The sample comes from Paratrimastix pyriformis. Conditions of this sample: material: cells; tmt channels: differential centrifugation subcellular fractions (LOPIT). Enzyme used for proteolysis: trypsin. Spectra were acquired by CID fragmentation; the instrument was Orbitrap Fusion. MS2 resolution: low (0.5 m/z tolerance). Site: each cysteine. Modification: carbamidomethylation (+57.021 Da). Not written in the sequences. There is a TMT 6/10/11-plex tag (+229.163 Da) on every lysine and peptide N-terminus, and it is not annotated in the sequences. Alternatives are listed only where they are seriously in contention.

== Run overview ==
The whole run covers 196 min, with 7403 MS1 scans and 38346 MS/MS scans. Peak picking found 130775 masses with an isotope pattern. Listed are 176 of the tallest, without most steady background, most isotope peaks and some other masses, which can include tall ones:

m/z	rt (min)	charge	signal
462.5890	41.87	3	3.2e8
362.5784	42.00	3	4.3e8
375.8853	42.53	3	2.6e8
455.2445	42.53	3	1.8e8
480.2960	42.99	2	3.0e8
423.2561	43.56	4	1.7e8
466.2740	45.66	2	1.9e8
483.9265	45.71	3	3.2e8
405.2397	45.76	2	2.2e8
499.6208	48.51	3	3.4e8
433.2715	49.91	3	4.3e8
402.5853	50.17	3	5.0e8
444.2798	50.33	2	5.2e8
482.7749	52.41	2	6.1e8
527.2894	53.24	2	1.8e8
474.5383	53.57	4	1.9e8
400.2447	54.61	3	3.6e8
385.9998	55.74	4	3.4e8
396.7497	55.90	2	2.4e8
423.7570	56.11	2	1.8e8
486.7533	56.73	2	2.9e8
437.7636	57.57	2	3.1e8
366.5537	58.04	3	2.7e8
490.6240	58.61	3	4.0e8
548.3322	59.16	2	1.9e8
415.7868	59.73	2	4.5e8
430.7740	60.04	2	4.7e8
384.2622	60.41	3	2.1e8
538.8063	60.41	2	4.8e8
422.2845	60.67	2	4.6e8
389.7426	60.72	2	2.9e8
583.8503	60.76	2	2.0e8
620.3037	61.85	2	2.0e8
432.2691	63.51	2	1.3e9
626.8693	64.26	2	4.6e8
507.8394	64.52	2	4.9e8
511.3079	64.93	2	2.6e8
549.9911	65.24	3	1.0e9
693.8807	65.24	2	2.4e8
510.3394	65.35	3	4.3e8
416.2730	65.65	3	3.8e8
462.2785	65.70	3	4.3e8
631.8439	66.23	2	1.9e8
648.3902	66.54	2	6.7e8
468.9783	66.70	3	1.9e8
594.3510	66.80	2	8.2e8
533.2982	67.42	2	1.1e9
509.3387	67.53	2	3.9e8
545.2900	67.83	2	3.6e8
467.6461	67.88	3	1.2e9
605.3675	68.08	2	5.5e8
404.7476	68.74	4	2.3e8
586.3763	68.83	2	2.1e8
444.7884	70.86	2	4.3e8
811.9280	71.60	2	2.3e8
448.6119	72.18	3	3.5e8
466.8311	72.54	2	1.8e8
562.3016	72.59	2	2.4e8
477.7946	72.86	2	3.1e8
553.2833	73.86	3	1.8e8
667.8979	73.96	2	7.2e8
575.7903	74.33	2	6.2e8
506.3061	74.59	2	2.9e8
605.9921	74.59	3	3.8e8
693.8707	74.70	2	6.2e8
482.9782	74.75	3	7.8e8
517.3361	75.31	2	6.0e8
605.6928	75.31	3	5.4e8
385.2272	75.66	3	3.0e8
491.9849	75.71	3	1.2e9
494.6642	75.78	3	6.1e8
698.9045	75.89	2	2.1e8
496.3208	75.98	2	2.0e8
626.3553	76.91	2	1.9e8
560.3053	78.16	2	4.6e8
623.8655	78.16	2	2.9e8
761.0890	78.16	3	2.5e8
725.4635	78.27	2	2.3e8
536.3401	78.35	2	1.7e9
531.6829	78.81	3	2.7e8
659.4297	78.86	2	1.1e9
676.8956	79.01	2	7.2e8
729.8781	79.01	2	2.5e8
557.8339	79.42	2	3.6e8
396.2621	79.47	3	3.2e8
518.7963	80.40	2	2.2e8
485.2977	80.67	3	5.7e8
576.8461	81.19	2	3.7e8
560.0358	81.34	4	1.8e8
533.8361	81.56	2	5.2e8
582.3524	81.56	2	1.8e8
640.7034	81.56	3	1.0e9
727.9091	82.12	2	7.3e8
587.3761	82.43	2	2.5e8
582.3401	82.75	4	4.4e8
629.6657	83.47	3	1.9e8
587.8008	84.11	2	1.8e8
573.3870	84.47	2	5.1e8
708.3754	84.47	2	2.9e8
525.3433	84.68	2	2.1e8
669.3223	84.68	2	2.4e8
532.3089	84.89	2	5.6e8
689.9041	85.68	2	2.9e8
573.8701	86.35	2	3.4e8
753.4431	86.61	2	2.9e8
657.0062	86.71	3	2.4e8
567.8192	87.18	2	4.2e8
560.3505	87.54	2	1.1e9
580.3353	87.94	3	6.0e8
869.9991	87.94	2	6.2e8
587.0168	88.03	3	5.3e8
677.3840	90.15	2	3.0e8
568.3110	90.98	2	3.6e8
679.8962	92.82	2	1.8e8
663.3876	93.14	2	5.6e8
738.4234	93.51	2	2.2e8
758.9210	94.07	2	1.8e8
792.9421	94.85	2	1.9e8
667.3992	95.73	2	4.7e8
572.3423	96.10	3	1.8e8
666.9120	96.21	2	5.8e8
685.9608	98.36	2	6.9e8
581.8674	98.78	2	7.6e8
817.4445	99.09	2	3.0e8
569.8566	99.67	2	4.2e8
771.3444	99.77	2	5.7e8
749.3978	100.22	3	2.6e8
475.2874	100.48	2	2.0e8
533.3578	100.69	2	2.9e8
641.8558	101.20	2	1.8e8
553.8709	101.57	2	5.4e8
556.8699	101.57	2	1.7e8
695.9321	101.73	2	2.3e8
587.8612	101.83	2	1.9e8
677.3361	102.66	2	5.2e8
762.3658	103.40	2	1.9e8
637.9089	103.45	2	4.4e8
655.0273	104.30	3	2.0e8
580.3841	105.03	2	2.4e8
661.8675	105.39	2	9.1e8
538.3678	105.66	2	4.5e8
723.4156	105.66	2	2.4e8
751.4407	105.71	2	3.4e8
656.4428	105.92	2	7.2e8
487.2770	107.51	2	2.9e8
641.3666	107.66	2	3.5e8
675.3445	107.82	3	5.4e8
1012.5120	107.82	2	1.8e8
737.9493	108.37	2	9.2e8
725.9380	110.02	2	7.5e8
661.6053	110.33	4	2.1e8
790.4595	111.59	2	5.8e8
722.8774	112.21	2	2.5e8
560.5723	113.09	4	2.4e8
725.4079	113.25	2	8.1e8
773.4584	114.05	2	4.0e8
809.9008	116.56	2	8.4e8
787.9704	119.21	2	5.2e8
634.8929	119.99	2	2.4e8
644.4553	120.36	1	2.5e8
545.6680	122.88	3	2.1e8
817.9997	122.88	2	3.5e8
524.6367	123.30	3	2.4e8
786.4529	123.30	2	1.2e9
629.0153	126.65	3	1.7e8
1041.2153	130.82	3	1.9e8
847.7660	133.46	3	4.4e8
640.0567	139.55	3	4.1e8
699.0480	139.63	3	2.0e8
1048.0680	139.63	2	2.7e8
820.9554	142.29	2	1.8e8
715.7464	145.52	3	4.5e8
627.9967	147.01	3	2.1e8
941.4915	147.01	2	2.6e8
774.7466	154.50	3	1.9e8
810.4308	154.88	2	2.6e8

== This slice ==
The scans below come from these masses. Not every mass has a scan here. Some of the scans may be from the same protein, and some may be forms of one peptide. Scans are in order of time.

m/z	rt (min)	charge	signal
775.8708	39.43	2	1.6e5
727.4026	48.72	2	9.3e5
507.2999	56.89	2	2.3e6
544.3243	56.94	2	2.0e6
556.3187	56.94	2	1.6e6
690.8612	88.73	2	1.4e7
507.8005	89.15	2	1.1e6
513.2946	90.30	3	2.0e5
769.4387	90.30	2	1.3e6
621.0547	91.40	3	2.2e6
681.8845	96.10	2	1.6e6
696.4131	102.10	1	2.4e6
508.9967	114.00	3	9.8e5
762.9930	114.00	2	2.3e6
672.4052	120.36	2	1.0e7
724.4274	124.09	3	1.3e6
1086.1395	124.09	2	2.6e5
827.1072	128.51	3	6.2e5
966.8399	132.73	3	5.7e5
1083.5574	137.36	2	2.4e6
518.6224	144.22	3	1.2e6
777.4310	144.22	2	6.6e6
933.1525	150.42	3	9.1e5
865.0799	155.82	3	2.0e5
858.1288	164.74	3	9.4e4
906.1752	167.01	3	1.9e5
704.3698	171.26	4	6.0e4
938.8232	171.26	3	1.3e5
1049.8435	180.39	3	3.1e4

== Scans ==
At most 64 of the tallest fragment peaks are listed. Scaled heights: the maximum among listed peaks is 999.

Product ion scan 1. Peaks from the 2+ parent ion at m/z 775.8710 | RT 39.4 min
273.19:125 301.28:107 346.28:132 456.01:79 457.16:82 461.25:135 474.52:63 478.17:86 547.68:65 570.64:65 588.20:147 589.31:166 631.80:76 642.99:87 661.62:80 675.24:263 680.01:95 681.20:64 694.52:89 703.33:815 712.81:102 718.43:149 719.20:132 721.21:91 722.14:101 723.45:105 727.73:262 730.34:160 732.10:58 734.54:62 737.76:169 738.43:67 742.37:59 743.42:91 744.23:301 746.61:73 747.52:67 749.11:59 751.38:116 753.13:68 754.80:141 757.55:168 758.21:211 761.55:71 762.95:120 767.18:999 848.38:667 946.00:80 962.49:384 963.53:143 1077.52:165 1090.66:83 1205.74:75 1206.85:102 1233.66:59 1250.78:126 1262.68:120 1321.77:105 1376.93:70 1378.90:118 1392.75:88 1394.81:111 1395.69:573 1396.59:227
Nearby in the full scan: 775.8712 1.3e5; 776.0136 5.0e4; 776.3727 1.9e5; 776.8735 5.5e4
Peaks accounted for: y4 346.28, y6 588.20, y7 751.38, y8 848.38, y9 962.49, y10 1090.66, b1 301.28, b2 461.25, b3 589.31, b4 703.33, b6 963.53, b7 1077.52, b8 1205.74, b9 1262.68, y5-NH3 457.16, y11-NH3 1233.66, a1 273.19, p-H2O^2 767.18
ID: ACQNPYNQGGGR
P(correct): 0.99
Source protein: AAA ATPase midasin (PAPYR_4090, A0ABQ8UKG5)

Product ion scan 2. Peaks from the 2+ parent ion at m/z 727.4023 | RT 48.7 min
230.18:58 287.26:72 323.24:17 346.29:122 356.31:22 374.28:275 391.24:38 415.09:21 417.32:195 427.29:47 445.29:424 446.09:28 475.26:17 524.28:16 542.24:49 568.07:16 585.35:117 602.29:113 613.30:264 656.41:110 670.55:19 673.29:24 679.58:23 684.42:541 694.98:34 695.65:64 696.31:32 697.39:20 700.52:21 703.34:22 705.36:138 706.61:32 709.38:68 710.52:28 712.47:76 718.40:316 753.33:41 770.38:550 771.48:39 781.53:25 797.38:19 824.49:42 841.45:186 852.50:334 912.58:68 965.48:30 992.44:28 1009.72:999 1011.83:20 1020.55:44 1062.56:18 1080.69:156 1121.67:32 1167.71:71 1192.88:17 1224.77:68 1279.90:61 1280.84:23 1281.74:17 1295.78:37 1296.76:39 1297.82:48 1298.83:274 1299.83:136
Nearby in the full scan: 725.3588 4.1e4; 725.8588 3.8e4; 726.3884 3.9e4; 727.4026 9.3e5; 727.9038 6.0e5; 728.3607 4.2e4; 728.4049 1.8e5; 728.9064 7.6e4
Peaks accounted for: y6 602.29, y7 673.29, y8 770.38, y9 841.45, y10 912.58, y11 1009.72, y12 1080.69, y13 1167.71, b1 287.26, b2 374.28, b3 445.29, b4 542.24, b5 613.30, b6 684.42, b7 781.53, b8 852.50, b10 1020.55, b11 1121.67, b13 1279.90, y12-H2O 1062.56, b2-H2O 356.31, b3-H2O 427.29, a2 346.29, a3 417.32, a5 or y6-NH3 585.35, a6 or y7-NH3 656.41, p-H2O^2 718.40, b3 isotope 446.09, y8 isotope 771.48, b13 isotope 1280.84
ID: GSAPAAPAPATASR
P(correct): 0.99
Source protein: AAA ATPase midasin (PAPYR_4090, A0ABQ8UKG5)

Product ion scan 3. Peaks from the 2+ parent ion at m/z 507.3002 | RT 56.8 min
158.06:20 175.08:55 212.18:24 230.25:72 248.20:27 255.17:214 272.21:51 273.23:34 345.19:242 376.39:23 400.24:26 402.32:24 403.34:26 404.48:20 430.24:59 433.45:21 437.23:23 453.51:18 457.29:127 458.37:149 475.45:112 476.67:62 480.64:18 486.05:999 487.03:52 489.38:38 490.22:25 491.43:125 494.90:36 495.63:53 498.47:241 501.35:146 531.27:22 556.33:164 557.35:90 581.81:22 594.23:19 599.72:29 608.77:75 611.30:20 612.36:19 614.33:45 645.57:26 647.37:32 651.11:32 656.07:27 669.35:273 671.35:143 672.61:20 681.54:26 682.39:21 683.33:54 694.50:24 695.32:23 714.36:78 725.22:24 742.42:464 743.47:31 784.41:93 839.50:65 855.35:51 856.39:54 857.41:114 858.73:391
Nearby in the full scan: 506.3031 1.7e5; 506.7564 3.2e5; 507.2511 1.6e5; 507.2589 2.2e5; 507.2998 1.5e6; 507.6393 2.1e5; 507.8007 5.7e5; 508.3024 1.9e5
Peaks accounted for: y1 175.08, y2 272.21, y4 400.24, y5 457.29, y6 556.33, y7 669.35, b1 345.19, b2 458.37, b3 557.35, b4 614.33, b5 671.35, b6 742.42, b7 839.50, y1-NH3 158.06, y2-NH3 255.17, a2 430.24, p-H2O^2 498.47, b6 isotope 743.47
ID: DIVGGAPR
P(correct): 0.99
Source protein: 26S proteasome non-ATPase regulatory subunit 6 (PAPYR_412, A0ABQ8UVM7)

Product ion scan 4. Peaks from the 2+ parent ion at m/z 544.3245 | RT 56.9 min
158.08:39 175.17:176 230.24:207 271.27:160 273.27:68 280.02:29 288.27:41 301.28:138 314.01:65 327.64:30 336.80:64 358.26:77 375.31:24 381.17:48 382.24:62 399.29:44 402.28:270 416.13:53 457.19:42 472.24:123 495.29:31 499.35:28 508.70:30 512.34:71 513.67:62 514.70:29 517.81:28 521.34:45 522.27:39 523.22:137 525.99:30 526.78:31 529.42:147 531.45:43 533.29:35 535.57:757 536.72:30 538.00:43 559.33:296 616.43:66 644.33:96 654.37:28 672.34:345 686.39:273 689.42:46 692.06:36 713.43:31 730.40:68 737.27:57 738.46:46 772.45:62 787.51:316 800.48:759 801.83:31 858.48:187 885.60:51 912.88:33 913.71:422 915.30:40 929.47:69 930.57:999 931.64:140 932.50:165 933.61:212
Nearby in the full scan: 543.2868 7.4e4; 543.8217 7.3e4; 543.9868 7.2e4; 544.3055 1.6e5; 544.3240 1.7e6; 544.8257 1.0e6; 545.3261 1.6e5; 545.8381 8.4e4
Peaks accounted for: y1 175.17, y2 288.27, y4 559.33, y5 672.34, y5^2 336.80, y6 787.51, b1 301.28, b3 529.42, b5 800.48, b6 913.71, y5-H2O 654.37, a1 273.27, a6 885.60, y2-NH3 or y4-H2O^2 271.27, p-H2O^2 535.57
ID: ADIRDIR
P(correct): 0.45
Source protein: Brefeldin A-inhibited guanine nucleotide-exchange protein 2 (PAPYR_459, A0ABQ8UZJ6), if the peptide is right

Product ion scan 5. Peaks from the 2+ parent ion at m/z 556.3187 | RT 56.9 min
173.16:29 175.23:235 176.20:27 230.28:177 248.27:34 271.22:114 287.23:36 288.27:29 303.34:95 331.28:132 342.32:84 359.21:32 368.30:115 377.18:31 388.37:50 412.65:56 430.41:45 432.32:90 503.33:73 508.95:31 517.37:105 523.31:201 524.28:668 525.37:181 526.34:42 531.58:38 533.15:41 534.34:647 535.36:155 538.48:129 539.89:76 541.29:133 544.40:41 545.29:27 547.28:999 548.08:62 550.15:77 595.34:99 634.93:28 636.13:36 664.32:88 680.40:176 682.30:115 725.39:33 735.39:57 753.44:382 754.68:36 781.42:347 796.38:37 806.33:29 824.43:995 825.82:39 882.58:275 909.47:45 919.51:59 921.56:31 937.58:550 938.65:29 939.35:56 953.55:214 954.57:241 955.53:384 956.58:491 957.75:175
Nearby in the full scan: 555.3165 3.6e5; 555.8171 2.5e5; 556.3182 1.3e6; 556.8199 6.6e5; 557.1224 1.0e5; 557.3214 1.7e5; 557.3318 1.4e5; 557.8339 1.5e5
Peaks accounted for: y1 175.23, y2 288.27, y3 359.21, y4 430.41, y5 517.37, y6 680.40, y7 781.42, b1 331.28, b2 432.32, b3 595.34, b4 682.30, b5 753.44, b6 824.43, b7 937.58, y2-NH3 271.22, y3-NH3 342.32, b4-H2O 664.32, b5-H2O 735.39, b7-H2O 919.51, a1 303.34, a5 725.39, p-H2O^2 547.28, b7 isotope 938.65
ID: TTYSAALR
P(correct): 0.99
Source protein: Brefeldin A-inhibited guanine nucleotide-exchange protein 2 (PAPYR_459, A0ABQ8UZJ6)

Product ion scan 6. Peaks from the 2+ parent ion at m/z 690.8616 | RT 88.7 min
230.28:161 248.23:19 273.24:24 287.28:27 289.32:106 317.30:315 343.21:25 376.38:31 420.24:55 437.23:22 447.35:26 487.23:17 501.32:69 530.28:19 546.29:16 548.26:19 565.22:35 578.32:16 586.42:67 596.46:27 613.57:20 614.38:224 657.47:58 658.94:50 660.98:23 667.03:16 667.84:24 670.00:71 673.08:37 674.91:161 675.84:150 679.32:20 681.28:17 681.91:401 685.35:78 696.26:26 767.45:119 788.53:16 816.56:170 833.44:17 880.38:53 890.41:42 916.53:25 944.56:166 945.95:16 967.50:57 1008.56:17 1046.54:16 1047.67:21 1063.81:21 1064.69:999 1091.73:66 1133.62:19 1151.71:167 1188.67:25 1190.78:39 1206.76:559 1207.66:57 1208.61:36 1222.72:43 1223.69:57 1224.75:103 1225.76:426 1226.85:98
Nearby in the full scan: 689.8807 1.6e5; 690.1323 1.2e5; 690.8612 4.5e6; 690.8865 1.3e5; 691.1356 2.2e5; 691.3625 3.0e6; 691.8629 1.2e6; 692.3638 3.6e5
Peaks accounted for: y3 437.23, y4 565.22, y5 696.26, y6 767.45, y7 880.38, y8 967.50, y9 1064.69, b1 317.30, b3 501.32, b4 614.38, b5 685.35, b6 816.56, b7 944.56, b8 1091.73, b9 1206.76, y2-NH3 273.24, y3-NH3 420.24, y9-NH3 1047.67, b4-H2O 596.46, b9-H2O 1188.67, a1 289.32, a4 586.42, a5 657.47, a7 916.53, p-H2O^2 681.91, b9 isotope 1207.66
ID: SPSIAMQFDR
P(correct): 0.99
Source protein: 26S proteasome non-ATPase regulatory subunit 6 (PAPYR_412, A0ABQ8UVM7)

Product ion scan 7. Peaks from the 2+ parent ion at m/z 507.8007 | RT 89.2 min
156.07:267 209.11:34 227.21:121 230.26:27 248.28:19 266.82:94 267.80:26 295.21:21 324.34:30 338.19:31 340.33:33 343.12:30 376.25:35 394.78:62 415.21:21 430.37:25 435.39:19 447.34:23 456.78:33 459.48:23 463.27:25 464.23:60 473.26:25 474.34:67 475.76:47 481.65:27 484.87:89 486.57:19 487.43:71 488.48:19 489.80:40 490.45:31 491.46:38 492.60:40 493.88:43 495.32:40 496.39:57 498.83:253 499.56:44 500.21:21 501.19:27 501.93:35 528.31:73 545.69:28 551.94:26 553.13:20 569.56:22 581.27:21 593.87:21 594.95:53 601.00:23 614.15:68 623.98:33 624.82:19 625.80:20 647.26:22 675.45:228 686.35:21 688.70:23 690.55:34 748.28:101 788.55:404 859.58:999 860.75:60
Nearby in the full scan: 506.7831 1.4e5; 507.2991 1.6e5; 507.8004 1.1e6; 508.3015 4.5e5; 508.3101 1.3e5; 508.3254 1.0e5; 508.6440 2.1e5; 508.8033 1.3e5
Peaks accounted for: y1 156.07, y2 227.21, y3 340.33, y4 487.43, b2 415.21, b3 528.31, b4 675.45, b5 788.55, b6 859.58, y2-H2O 209.11, p-H2O^2 498.83, y4 isotope 488.48, b6 isotope 860.75
ID: NALFLAH
P(correct): 0.98
Source protein: 26S proteasome non-ATPase regulatory subunit 6 (PAPYR_412, A0ABQ8UVM7)

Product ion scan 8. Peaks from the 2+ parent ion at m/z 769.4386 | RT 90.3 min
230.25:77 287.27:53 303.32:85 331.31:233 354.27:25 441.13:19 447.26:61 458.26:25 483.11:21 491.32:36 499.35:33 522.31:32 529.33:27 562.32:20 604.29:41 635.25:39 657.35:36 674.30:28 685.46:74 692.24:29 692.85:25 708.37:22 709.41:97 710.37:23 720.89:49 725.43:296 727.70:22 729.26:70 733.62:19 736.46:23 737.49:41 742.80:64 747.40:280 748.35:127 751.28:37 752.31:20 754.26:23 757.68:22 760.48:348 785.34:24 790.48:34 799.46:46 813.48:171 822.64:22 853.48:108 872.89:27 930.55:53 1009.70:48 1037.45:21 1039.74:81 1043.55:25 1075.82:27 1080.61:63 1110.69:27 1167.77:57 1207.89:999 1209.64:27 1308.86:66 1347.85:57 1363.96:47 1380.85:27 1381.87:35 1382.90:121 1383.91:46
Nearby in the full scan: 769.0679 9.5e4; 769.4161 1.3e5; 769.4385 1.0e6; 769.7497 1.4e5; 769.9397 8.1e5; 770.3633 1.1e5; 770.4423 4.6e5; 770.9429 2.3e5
Peaks accounted for: y4 458.26, y5 529.33, y7 725.43, y8 853.48, y9 1039.74, y10 1110.69, y11 1207.89, b1 331.31, b3 499.35, b4 685.46, b5 813.48, b7 1009.70, b8 1080.61, b9 1167.77, b11 1363.96, a1 303.32, a4 657.35, p-H2O^2 760.48
ID: TPAWQPVASPVR
P(correct): 0.99
Source protein: AAA ATPase midasin (PAPYR_4090, A0ABQ8UKG5)

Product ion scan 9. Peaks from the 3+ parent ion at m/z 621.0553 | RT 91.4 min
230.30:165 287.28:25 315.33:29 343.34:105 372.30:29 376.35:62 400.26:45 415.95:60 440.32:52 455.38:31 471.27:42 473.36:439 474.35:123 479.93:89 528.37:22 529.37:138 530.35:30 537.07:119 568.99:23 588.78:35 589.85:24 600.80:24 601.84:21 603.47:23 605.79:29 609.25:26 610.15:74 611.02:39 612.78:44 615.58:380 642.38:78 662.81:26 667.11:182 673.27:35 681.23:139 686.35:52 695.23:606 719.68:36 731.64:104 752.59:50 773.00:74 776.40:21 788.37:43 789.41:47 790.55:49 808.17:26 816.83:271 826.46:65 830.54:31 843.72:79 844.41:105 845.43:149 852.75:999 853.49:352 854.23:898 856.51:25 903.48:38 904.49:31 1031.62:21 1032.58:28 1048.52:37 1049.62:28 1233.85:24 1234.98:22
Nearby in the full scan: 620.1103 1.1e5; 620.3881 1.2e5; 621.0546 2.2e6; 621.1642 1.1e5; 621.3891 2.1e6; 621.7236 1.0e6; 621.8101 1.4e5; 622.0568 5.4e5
Peaks accounted for: y1 376.35, y2 473.36, y3 830.54, y4^2 479.93, y5^2 537.07, y7^2 667.11, y8^2 731.64, b1 287.28, b2 400.26, b3 529.37, b4 642.38, b5 789.41, b6 903.48, b7 1031.62, b8^2 695.23, y2-H2O 455.38, a2 372.30, y2 isotope 474.35, b3 isotope 530.35
ID: GIELFNQKPK
P(correct): 0.99
Source protein: Brefeldin A-inhibited guanine nucleotide-exchange protein 2 (PAPYR_459, A0ABQ8UZJ6)

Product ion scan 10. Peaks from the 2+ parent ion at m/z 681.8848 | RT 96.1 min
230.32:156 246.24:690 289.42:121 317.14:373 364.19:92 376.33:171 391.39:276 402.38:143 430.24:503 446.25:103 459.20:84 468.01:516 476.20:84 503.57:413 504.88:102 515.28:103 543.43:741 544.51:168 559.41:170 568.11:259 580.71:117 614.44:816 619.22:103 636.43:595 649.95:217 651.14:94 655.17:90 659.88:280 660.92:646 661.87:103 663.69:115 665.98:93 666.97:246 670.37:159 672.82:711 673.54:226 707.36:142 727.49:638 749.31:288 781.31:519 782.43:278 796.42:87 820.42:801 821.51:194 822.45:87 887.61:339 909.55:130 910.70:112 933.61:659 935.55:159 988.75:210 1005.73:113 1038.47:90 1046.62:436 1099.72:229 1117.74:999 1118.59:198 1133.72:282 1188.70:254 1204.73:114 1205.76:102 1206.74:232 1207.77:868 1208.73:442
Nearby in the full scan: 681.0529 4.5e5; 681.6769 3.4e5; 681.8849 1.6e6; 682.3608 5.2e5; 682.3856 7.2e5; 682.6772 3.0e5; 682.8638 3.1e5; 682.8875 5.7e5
Peaks accounted for: y2 246.24, y4 476.20, y5 636.43, y6 749.31, y7 820.42, y8 933.61, y9 1046.62, b1 317.14, b2 430.24, b3 543.43, b4 614.44, b5 727.49, b6 887.61, b7 988.75, b8 1117.74, b9 1188.70, y4-NH3 459.20, y5-NH3 619.22, b8-H2O 1099.72, a1 289.42, a2 402.38, p-H2O^2 672.82, b3 isotope 544.51, y7 isotope 821.51, b8 isotope 1118.59
ID: SLLALCTEAR
P(correct): 0.99
Source protein: AAA ATPase midasin (PAPYR_4090, A0ABQ8UKG5)

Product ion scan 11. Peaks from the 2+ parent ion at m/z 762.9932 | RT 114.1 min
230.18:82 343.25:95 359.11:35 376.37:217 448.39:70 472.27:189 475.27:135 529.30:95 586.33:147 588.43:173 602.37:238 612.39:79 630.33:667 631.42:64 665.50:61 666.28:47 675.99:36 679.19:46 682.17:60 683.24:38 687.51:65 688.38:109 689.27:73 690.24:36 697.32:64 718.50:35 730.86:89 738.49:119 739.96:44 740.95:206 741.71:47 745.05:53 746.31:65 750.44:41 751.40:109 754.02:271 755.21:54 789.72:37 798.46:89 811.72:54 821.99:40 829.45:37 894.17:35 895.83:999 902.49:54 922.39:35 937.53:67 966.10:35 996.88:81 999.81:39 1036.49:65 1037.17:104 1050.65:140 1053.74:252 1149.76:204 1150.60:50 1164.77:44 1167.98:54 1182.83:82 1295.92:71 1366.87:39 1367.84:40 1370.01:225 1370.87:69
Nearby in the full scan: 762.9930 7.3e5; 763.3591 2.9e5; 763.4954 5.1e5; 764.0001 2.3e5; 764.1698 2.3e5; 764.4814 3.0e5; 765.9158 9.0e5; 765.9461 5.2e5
Peaks accounted for: y1 376.37, y2 475.27, y3 588.43, y5 798.46, y6 895.83, y6^2 448.39, y7 996.88, y8 1053.74, y9 1182.83, b1 343.25, b2 472.27, b3 529.30, b4 630.33, b7 937.53, b8 1050.65, b9 1149.76, y9-H2O 1164.77, b4-H2O 612.39, a4 602.37, p-H2O^2 754.02, b4 isotope 631.42, b9 isotope 1150.60
ID: LEGTPPILVK
P(correct): 0.99
Source protein: 26S proteasome non-ATPase regulatory subunit 6 (PAPYR_412, A0ABQ8UVM7)

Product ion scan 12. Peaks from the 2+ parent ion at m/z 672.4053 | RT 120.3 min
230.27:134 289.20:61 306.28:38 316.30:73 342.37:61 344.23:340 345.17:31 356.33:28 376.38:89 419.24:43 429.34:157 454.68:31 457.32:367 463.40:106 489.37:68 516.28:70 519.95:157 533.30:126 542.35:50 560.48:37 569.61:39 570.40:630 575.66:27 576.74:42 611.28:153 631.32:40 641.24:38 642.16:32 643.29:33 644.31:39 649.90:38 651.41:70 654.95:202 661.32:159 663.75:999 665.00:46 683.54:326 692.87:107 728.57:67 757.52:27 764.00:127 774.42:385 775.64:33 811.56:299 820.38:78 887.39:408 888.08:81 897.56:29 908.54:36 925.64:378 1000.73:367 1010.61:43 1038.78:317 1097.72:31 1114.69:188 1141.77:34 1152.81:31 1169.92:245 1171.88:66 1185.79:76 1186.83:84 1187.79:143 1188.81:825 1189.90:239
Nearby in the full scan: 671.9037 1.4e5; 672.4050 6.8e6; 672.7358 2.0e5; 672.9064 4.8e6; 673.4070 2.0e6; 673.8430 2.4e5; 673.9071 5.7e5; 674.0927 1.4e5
Peaks accounted for: y2 306.28, y3 419.24, y4 533.30, y5 661.32, y6 774.42, y7 887.39, y8 1000.73, b1 344.23, b2 457.32, b3 570.40, b4 683.54, b5 811.56, b6 925.64, b7 1038.78, y2-NH3 289.20, y4-NH3 516.28, y5-NH3 644.31, b6-NH3 908.54, b8-NH3 1152.81, a1 316.30, a2 429.34, a3 542.35, a6 897.56, a8 1141.77, p-H2O^2 663.75
ID: NLLLQNLMR
P(correct): 0.99
Source protein: 26S proteasome non-ATPase regulatory subunit 6 (PAPYR_412, A0ABQ8UVM7)

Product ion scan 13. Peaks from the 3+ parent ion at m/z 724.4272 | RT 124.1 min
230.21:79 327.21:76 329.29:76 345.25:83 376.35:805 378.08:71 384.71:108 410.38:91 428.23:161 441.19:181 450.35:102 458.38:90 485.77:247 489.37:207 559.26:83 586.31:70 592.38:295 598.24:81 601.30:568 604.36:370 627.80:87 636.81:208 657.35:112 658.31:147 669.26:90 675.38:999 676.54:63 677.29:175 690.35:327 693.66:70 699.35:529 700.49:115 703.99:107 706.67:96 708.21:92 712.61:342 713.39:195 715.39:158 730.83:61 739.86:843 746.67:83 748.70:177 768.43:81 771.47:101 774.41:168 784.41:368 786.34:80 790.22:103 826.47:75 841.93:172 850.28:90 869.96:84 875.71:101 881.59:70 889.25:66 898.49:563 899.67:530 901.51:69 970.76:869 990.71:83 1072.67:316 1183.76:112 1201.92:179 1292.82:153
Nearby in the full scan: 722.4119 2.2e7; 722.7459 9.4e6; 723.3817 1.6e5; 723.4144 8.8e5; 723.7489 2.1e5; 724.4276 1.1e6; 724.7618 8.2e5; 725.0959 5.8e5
Peaks accounted for: y1 376.35, y2 489.37, y3 604.36, y4 675.38, y5 774.41, y6 875.71, y9^2 601.30, y10^2 636.81, y11^2 693.66, b2 458.38, b3 586.31, b5 786.34, b7 970.76, b13^2 784.41, b14^2 841.93, b15^2 898.49, y4-H2O 657.35, y4-NH3 658.31, y9-H2O^2 592.38, b5-H2O 768.43, b6-H2O 881.59, b11-H2O^2 690.35, b12-H2O^2 739.86, b4 or b11^2 699.35, y4 isotope 676.54
ID: EVQLSIAPTQTVADLK
P(correct): 0.99
Source protein: Very-long-chain enoyl-CoA reductase (PAPYR_5589, A0ABQ8UJM7)

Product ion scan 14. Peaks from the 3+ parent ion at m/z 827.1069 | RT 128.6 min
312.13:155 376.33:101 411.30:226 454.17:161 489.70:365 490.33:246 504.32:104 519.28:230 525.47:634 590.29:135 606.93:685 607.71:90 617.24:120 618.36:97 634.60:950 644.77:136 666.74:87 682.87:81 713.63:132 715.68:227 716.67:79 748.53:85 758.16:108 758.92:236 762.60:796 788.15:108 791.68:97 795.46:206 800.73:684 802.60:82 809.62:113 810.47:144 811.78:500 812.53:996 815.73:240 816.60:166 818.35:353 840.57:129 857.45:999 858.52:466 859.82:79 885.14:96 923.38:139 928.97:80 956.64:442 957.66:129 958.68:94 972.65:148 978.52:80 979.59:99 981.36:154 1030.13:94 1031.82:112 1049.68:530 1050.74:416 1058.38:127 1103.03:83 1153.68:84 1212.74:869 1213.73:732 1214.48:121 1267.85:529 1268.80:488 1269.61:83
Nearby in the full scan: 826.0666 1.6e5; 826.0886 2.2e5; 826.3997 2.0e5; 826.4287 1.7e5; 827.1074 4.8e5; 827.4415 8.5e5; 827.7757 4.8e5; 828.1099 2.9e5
Peaks accounted for: y6 590.29, y8 800.73, y9 857.45, y10 956.64, y13 1267.85, y13^2 634.60, y17^2 815.73, b7 978.52, b8 1049.68, b9 1212.74, b12^2 762.60, b13^2 811.78, b17^2 981.36, b18^2 1031.82, b20^2 1103.03, b19-H2O^2 1058.38, b14^2 or y9-NH3 840.57, y9 isotope 858.52, y10 isotope 957.66, b8 isotope 1050.74, b9 isotope 1213.73, y13 isotope 1268.80
ID: LSEQYGAAYPDVVGPLATAATR
P(correct): 0.90
Source protein: AAA ATPase midasin (PAPYR_4090, A0ABQ8UKG5)

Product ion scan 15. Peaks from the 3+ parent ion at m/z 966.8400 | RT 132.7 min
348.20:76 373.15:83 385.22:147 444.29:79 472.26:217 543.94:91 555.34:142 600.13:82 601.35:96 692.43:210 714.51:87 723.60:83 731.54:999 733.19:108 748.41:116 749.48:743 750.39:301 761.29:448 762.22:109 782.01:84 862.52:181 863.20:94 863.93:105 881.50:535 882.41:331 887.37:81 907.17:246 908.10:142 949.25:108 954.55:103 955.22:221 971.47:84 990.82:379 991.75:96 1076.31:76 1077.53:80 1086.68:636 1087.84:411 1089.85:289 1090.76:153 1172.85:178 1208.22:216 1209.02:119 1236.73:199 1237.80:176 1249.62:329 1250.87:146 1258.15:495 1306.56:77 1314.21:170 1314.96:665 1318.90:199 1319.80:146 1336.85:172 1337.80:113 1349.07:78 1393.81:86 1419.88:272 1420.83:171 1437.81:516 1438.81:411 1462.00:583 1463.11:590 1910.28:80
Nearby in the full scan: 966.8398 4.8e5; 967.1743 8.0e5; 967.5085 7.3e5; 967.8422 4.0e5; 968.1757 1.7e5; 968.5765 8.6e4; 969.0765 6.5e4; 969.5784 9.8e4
Peaks accounted for: y3 385.22, y5 555.34, y6 692.43, y7 749.48, y8 862.52, y9 990.82, y10 1089.85, y11 1236.73, y13 1462.00, y13^2 731.54, y14^2 782.01, y16^2 907.17, b2 472.26, b3 601.35, b4 761.29, b6 971.47, b7 1086.68, b7^2 543.94, b8 1249.62, b9 1336.85, b10 1437.81, b14^2 955.22, b18^2 1172.85, b19^2 1208.22, b21^2 1314.21, a2 444.29, y7 isotope 750.39, b4 isotope 762.22, y9 isotope 991.75, b7 isotope 1087.84, y10 isotope 1090.76, y11 isotope 1237.80, b9 isotope 1337.80, b10 isotope 1438.81, y13 isotope 1463.11
ID: LEECPLDYSTPQFVQIGHAVLPR
P(correct): 0.99
Source protein: AAA ATPase midasin (PAPYR_4090, A0ABQ8UKG5)

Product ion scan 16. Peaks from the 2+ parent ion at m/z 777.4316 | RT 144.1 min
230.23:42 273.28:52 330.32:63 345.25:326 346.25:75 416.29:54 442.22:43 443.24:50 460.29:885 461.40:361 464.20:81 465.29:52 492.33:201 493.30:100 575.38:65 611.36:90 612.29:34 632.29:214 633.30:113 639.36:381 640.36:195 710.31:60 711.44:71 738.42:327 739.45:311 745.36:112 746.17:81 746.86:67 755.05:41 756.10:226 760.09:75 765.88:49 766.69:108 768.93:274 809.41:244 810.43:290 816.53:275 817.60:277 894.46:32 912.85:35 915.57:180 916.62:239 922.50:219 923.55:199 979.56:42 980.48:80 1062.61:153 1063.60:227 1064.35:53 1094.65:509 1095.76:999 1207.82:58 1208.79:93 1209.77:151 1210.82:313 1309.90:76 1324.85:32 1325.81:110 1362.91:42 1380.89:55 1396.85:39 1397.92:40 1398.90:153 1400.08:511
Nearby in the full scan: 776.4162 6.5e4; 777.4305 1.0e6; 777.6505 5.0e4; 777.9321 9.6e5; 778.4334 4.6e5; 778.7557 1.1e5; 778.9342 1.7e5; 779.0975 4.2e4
Peaks accounted for: y4 460.29, y5 575.38, y6 632.29, y7 745.36, y8 816.53, y9 915.57, y10 1062.61, y11 1209.77, b1 345.25, b2 492.33, b3 639.36, b4 738.42, b5 809.41, b6 922.50, b7 979.56, b8 1094.65, b9 1207.82, y3-NH3 330.32, y4-H2O 442.22, y4-NH3 443.24, a2 464.20, a3 611.36, a4 710.31, a6 894.46, y4 isotope 461.40, y6 isotope 633.30, b3 isotope 640.36
ID: DFFVALGDITAR
P(correct): 0.99
Source protein: 26S proteasome non-ATPase regulatory subunit 6 (PAPYR_412, A0ABQ8UVM7)

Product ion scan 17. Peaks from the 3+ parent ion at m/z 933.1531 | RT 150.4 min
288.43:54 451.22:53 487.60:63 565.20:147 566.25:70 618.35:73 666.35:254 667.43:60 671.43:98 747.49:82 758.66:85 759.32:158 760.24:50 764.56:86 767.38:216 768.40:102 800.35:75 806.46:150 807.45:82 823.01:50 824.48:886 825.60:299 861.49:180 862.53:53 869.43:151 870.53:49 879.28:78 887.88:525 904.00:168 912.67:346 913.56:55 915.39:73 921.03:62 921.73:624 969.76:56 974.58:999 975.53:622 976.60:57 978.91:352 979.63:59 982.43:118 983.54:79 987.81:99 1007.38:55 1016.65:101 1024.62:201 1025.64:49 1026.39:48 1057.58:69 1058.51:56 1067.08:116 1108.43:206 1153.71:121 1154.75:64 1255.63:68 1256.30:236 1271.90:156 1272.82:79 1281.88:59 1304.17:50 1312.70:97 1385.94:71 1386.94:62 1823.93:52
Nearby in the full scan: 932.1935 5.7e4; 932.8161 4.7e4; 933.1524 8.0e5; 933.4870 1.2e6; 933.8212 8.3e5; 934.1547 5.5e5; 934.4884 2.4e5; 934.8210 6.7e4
Peaks accounted for: y3 451.22, y4 565.20, y5 666.35, y6 767.38, y7 824.48, y9 1024.62, y10 1153.71, y16 1823.93, y16^2 912.67, y18^2 1026.39, b4 618.35, b5 747.49, b6 861.49, b7 974.58, b10 1271.90, b11 1385.94, b12^2 759.32, b13^2 823.01, b14^2 887.88, b16^2 987.81, b21^2 1255.63, y7-H2O 806.46, b16-H2O^2 978.91, b18-H2O^2 1057.58, y4 isotope 566.25, y5 isotope 667.43, y6 isotope 768.40, y7 isotope 825.60, b6 isotope 862.53, b7 isotope 975.53, y9 isotope 1025.64, y10 isotope 1154.75, b10 isotope 1272.82, b11 isotope 1386.94
ID: AGFLENIPSLNMQESIGTTNYLR
P(correct): 0.99
Source protein: Brefeldin A-inhibited guanine nucleotide-exchange protein 2 (PAPYR_459, A0ABQ8UZJ6)

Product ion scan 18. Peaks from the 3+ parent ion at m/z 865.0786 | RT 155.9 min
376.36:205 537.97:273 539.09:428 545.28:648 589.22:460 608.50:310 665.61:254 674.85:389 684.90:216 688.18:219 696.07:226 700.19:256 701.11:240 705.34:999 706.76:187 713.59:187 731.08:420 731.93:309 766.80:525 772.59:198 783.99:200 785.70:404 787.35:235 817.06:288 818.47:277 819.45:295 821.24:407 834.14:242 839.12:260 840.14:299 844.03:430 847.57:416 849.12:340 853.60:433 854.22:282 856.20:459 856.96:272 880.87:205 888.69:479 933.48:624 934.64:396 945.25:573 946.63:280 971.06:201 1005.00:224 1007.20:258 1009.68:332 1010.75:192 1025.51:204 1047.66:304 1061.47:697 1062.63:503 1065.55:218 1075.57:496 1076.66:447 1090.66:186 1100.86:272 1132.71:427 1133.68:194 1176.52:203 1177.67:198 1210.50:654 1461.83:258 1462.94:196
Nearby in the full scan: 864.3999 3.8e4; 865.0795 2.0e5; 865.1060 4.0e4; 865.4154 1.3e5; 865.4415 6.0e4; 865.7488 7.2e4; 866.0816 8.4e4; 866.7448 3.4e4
Peaks accounted for: y5 705.34, y6 818.47, y8 1061.47, y9 1132.71, b7 1075.57, b8 1176.52, b10^2 674.85, b11 1461.83, b12^2 766.80, b14^2 888.69, b15^2 945.25, b19^2 1210.50, b4-NH3 787.35, y4 or b2 545.28, y7 or b5 933.48, y8 isotope 1062.63, y9 isotope 1133.68, b11 isotope 1462.94
ID: WEQMEAATGDLAQDLCEQLR
P(correct): 0.90
Source protein: AAA ATPase midasin (PAPYR_4090, A0ABQ8UKG5)

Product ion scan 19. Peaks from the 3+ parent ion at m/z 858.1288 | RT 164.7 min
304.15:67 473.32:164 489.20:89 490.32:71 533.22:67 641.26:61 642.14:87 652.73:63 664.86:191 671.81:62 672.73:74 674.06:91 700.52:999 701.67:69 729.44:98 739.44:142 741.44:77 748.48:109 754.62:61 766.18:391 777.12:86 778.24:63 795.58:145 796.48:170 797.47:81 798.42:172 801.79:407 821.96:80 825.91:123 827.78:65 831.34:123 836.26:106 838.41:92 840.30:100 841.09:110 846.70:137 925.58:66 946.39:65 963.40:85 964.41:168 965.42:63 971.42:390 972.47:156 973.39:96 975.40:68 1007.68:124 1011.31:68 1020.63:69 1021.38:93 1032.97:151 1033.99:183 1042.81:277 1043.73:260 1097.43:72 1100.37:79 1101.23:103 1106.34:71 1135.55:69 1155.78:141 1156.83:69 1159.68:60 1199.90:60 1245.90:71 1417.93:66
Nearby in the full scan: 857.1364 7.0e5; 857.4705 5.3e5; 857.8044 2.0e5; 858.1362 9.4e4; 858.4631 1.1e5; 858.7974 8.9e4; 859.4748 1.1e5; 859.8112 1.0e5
Peaks accounted for: y4 533.22, y8 971.42, y9 1042.81, y10 1155.78, y20^2 1007.68, b4 672.73, b5 729.44, b11 1245.90, b12^2 674.06, b13 1417.93, b14^2 766.18, b15^2 801.79, b18^2 964.41, b19^2 1020.63, b22^2 1199.90, y6-H2O 741.44, b13-H2O^2 700.52, y8 isotope 972.47, y10 isotope 1156.83
ID: ESILGMTGGGLTALADPLLCTPR
P(correct): 0.90
Source protein: AAA ATPase midasin (PAPYR_4090, A0ABQ8UKG5)

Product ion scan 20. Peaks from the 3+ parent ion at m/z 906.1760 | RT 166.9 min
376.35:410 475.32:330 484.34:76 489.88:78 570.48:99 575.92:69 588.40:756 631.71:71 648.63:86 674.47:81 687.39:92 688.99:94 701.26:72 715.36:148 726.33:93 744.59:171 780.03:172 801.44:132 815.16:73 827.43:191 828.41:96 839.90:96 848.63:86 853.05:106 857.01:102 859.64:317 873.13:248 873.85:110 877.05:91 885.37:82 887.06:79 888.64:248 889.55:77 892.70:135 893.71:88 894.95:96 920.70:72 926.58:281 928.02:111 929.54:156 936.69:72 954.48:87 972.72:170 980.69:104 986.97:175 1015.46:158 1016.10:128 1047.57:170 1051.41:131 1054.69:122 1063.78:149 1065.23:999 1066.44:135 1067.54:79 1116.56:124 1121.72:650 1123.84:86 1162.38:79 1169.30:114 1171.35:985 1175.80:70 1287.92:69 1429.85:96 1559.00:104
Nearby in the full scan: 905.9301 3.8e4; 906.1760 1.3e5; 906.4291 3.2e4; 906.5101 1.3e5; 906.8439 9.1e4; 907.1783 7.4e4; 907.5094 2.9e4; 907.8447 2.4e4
Peaks accounted for: y1 376.35, y2 475.32, y3 588.40, y4 687.39, y5 744.59, y6 859.64, y7 972.72, y9 1287.92, b6 827.43, b7 926.58, b9 1054.69, b13 1429.85, b13^2 715.36, b14^2 780.03, b15^2 873.13, b16^2 929.54, b17^2 986.97, b18^2 1015.46, b19^2 1065.23, b20^2 1121.72, b21^2 1171.35, y3-H2O 570.48, y15-H2O^2 887.06, y16-H2O^2 936.69, b11-H2O^2 575.92, b16-H2O^2 920.70, b21-H2O^2 1162.38, b6 isotope 828.41
ID: LEGLGQVGAGGNFEWLDGVLVK
P(correct): 0.99
Source protein: AAA ATPase midasin (PAPYR_4090, A0ABQ8UKG5)

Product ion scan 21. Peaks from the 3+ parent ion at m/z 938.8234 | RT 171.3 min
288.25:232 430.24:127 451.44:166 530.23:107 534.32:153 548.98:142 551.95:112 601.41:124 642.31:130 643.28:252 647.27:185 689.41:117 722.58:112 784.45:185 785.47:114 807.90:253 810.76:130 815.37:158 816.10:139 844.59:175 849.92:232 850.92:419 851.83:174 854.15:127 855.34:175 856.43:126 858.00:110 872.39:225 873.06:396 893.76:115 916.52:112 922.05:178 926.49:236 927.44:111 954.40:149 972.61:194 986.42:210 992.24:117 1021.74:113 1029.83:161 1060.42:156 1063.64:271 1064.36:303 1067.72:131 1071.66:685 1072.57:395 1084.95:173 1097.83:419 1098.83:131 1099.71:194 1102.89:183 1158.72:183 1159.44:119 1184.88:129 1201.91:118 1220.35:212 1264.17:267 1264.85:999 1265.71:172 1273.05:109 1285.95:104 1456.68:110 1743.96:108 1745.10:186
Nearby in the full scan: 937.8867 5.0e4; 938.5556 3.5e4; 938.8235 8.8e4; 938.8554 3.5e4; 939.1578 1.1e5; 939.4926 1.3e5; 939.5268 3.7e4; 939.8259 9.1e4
Peaks accounted for: y2 288.25, y5 647.27, y6 784.45, y7 855.34, y9 1067.72, y9^2 534.32, y15 1743.96, y15^2 872.39, y18^2 986.42, y19^2 1021.74, b2 430.24, b6 844.59, b7^2 451.44, b8 972.61, b9 1071.66, b19^2 1084.95, b22^2 1264.17, b4 or b11^2 642.31, y16^2 or b16-H2O^2 922.05, y6 isotope 785.47, b9 isotope 1072.57
ID: AEVLMAGAVPDMDAFLVAHFPDLR
P(correct): 0.99
Source protein: AAA ATPase midasin (PAPYR_4090, A0ABQ8UKG5)

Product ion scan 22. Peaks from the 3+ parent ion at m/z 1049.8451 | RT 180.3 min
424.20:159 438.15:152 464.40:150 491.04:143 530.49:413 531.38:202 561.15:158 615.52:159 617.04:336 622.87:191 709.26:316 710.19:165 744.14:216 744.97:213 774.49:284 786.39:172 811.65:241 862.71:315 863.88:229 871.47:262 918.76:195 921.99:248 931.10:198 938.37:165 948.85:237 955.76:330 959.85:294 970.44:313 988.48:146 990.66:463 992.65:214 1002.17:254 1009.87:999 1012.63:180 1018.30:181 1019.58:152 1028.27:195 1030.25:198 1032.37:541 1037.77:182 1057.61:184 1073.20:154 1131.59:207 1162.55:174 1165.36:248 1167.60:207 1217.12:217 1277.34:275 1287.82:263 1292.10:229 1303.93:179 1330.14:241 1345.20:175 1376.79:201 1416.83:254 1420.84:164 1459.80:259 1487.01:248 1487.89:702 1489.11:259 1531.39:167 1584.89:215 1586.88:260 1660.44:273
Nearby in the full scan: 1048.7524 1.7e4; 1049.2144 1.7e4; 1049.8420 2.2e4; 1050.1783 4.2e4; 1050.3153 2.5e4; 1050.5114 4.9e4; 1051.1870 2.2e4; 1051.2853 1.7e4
Peaks accounted for: y5 561.15, y9 1018.30, y10 1131.59, y11^2 622.87, b10^2 617.04, b11 1303.93, b12 1416.83, b12^2 709.26, b13 1487.89, b24^2 1330.14, y8-H2O 871.47
ID: VFAGADALEEALAGDEDILEQEAADAER
P(correct): 0.60
Source protein: AAA ATPase midasin (PAPYR_4090, A0ABQ8UKG5), if the peptide is right

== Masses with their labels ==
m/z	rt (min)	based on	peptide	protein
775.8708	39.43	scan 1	ACQNPYNQGGGR	AAA ATPase midasin (A0ABQ8UKG5)
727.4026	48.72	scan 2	GSAPAAPAPATASR	AAA ATPase midasin (A0ABQ8UKG5)
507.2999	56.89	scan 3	DIVGGAPR	26S proteasome non-ATPase regulatory subunit 6 (A0ABQ8UVM7)
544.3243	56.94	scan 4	ADIRDIR (only a guess)	Brefeldin A-inhibited guanine nucleotide-exchange protein 2 (A0ABQ8UZJ6), if the peptide is right
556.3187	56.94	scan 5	TTYSAALR	Brefeldin A-inhibited guanine nucleotide-exchange protein 2 (A0ABQ8UZJ6)
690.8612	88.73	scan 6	SPSIAMQFDR	26S proteasome non-ATPase regulatory subunit 6 (A0ABQ8UVM7)
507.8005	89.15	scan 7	NALFLAH	26S proteasome non-ATPase regulatory subunit 6 (A0ABQ8UVM7)
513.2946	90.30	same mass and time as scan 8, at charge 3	TPAWQPVASPVR	AAA ATPase midasin (A0ABQ8UKG5)
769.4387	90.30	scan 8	TPAWQPVASPVR	AAA ATPase midasin (A0ABQ8UKG5)
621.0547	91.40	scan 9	GIELFNQKPK	Brefeldin A-inhibited guanine nucleotide-exchange protein 2 (A0ABQ8UZJ6)
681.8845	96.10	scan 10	SLLALCTEAR	AAA ATPase midasin (A0ABQ8UKG5)
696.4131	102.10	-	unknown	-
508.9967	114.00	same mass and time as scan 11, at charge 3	LEGTPPILVK	26S proteasome non-ATPase regulatory subunit 6 (A0ABQ8UVM7)
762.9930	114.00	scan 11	LEGTPPILVK	26S proteasome non-ATPase regulatory subunit 6 (A0ABQ8UVM7)
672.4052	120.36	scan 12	NLLLQNLMR	26S proteasome non-ATPase regulatory subunit 6 (A0ABQ8UVM7)
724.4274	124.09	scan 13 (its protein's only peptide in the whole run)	EVQLSIAPTQTVADLK	Very-long-chain enoyl-CoA reductase (A0ABQ8UJM7) (rests on one peptide)
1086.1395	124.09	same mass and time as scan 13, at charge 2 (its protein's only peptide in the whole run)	EVQLSIAPTQTVADLK	Very-long-chain enoyl-CoA reductase (A0ABQ8UJM7) (rests on one peptide)
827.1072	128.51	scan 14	LSEQYGAAYPDVVGPLATAATR	AAA ATPase midasin (A0ABQ8UKG5)
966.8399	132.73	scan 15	LEECPLDYSTPQFVQIGHAVLPR	AAA ATPase midasin (A0ABQ8UKG5)
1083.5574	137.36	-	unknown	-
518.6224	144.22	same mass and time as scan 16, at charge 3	DFFVALGDITAR	26S proteasome non-ATPase regulatory subunit 6 (A0ABQ8UVM7)
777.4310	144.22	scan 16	DFFVALGDITAR	26S proteasome non-ATPase regulatory subunit 6 (A0ABQ8UVM7)
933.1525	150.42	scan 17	AGFLENIPSLNMQESIGTTNYLR	Brefeldin A-inhibited guanine nucleotide-exchange protein 2 (A0ABQ8UZJ6)
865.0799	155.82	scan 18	WEQMEAATGDLAQDLCEQLR	AAA ATPase midasin (A0ABQ8UKG5)
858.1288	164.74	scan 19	ESILGMTGGGLTALADPLLCTPR	AAA ATPase midasin (A0ABQ8UKG5)
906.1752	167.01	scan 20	LEGLGQVGAGGNFEWLDGVLVK	AAA ATPase midasin (A0ABQ8UKG5)
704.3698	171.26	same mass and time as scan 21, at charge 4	AEVLMAGAVPDMDAFLVAHFPDLR	AAA ATPase midasin (A0ABQ8UKG5)
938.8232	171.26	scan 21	AEVLMAGAVPDMDAFLVAHFPDLR	AAA ATPase midasin (A0ABQ8UKG5)
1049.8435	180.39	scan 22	VFAGADALEEALAGDEDILEQEAADAER (uncertain)	AAA ATPase midasin (A0ABQ8UKG5), if the peptide is right

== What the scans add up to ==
- Scans 1, 2, 8, 10, 14, 15, 18, 19, 20 and 21: 10 peptides of AAA ATPase midasin (PAPYR_4090, A0ABQ8UKG5). These scans cover residues 582-593, 1399-1422, 2060-2071, 2208-2230, 2503-2512, 2544-2565, 3013-3035, 4344-4365, 4745-4758 and 6924-6943 of its 7249 residues. Scan 22 may belong here too.
- Scans 3, 6, 7, 11, 12 and 16: 6 peptides of 26S proteasome non-ATPase regulatory subunit 6 (PAPYR_412, A0ABQ8UVM7). These scans cover residues 125-142, 144-150, 269-278, 408-419 and 501-509 of its 525 residues.
- Scans 5, 9 and 17: 3 peptides of Brefeldin A-inhibited guanine nucleotide-exchange protein 2 (PAPYR_459, A0ABQ8UZJ6). These scans cover residues 729-738, 1637-1644 and 1985-2007 of its 3062 residues. Scan 4 may belong here too.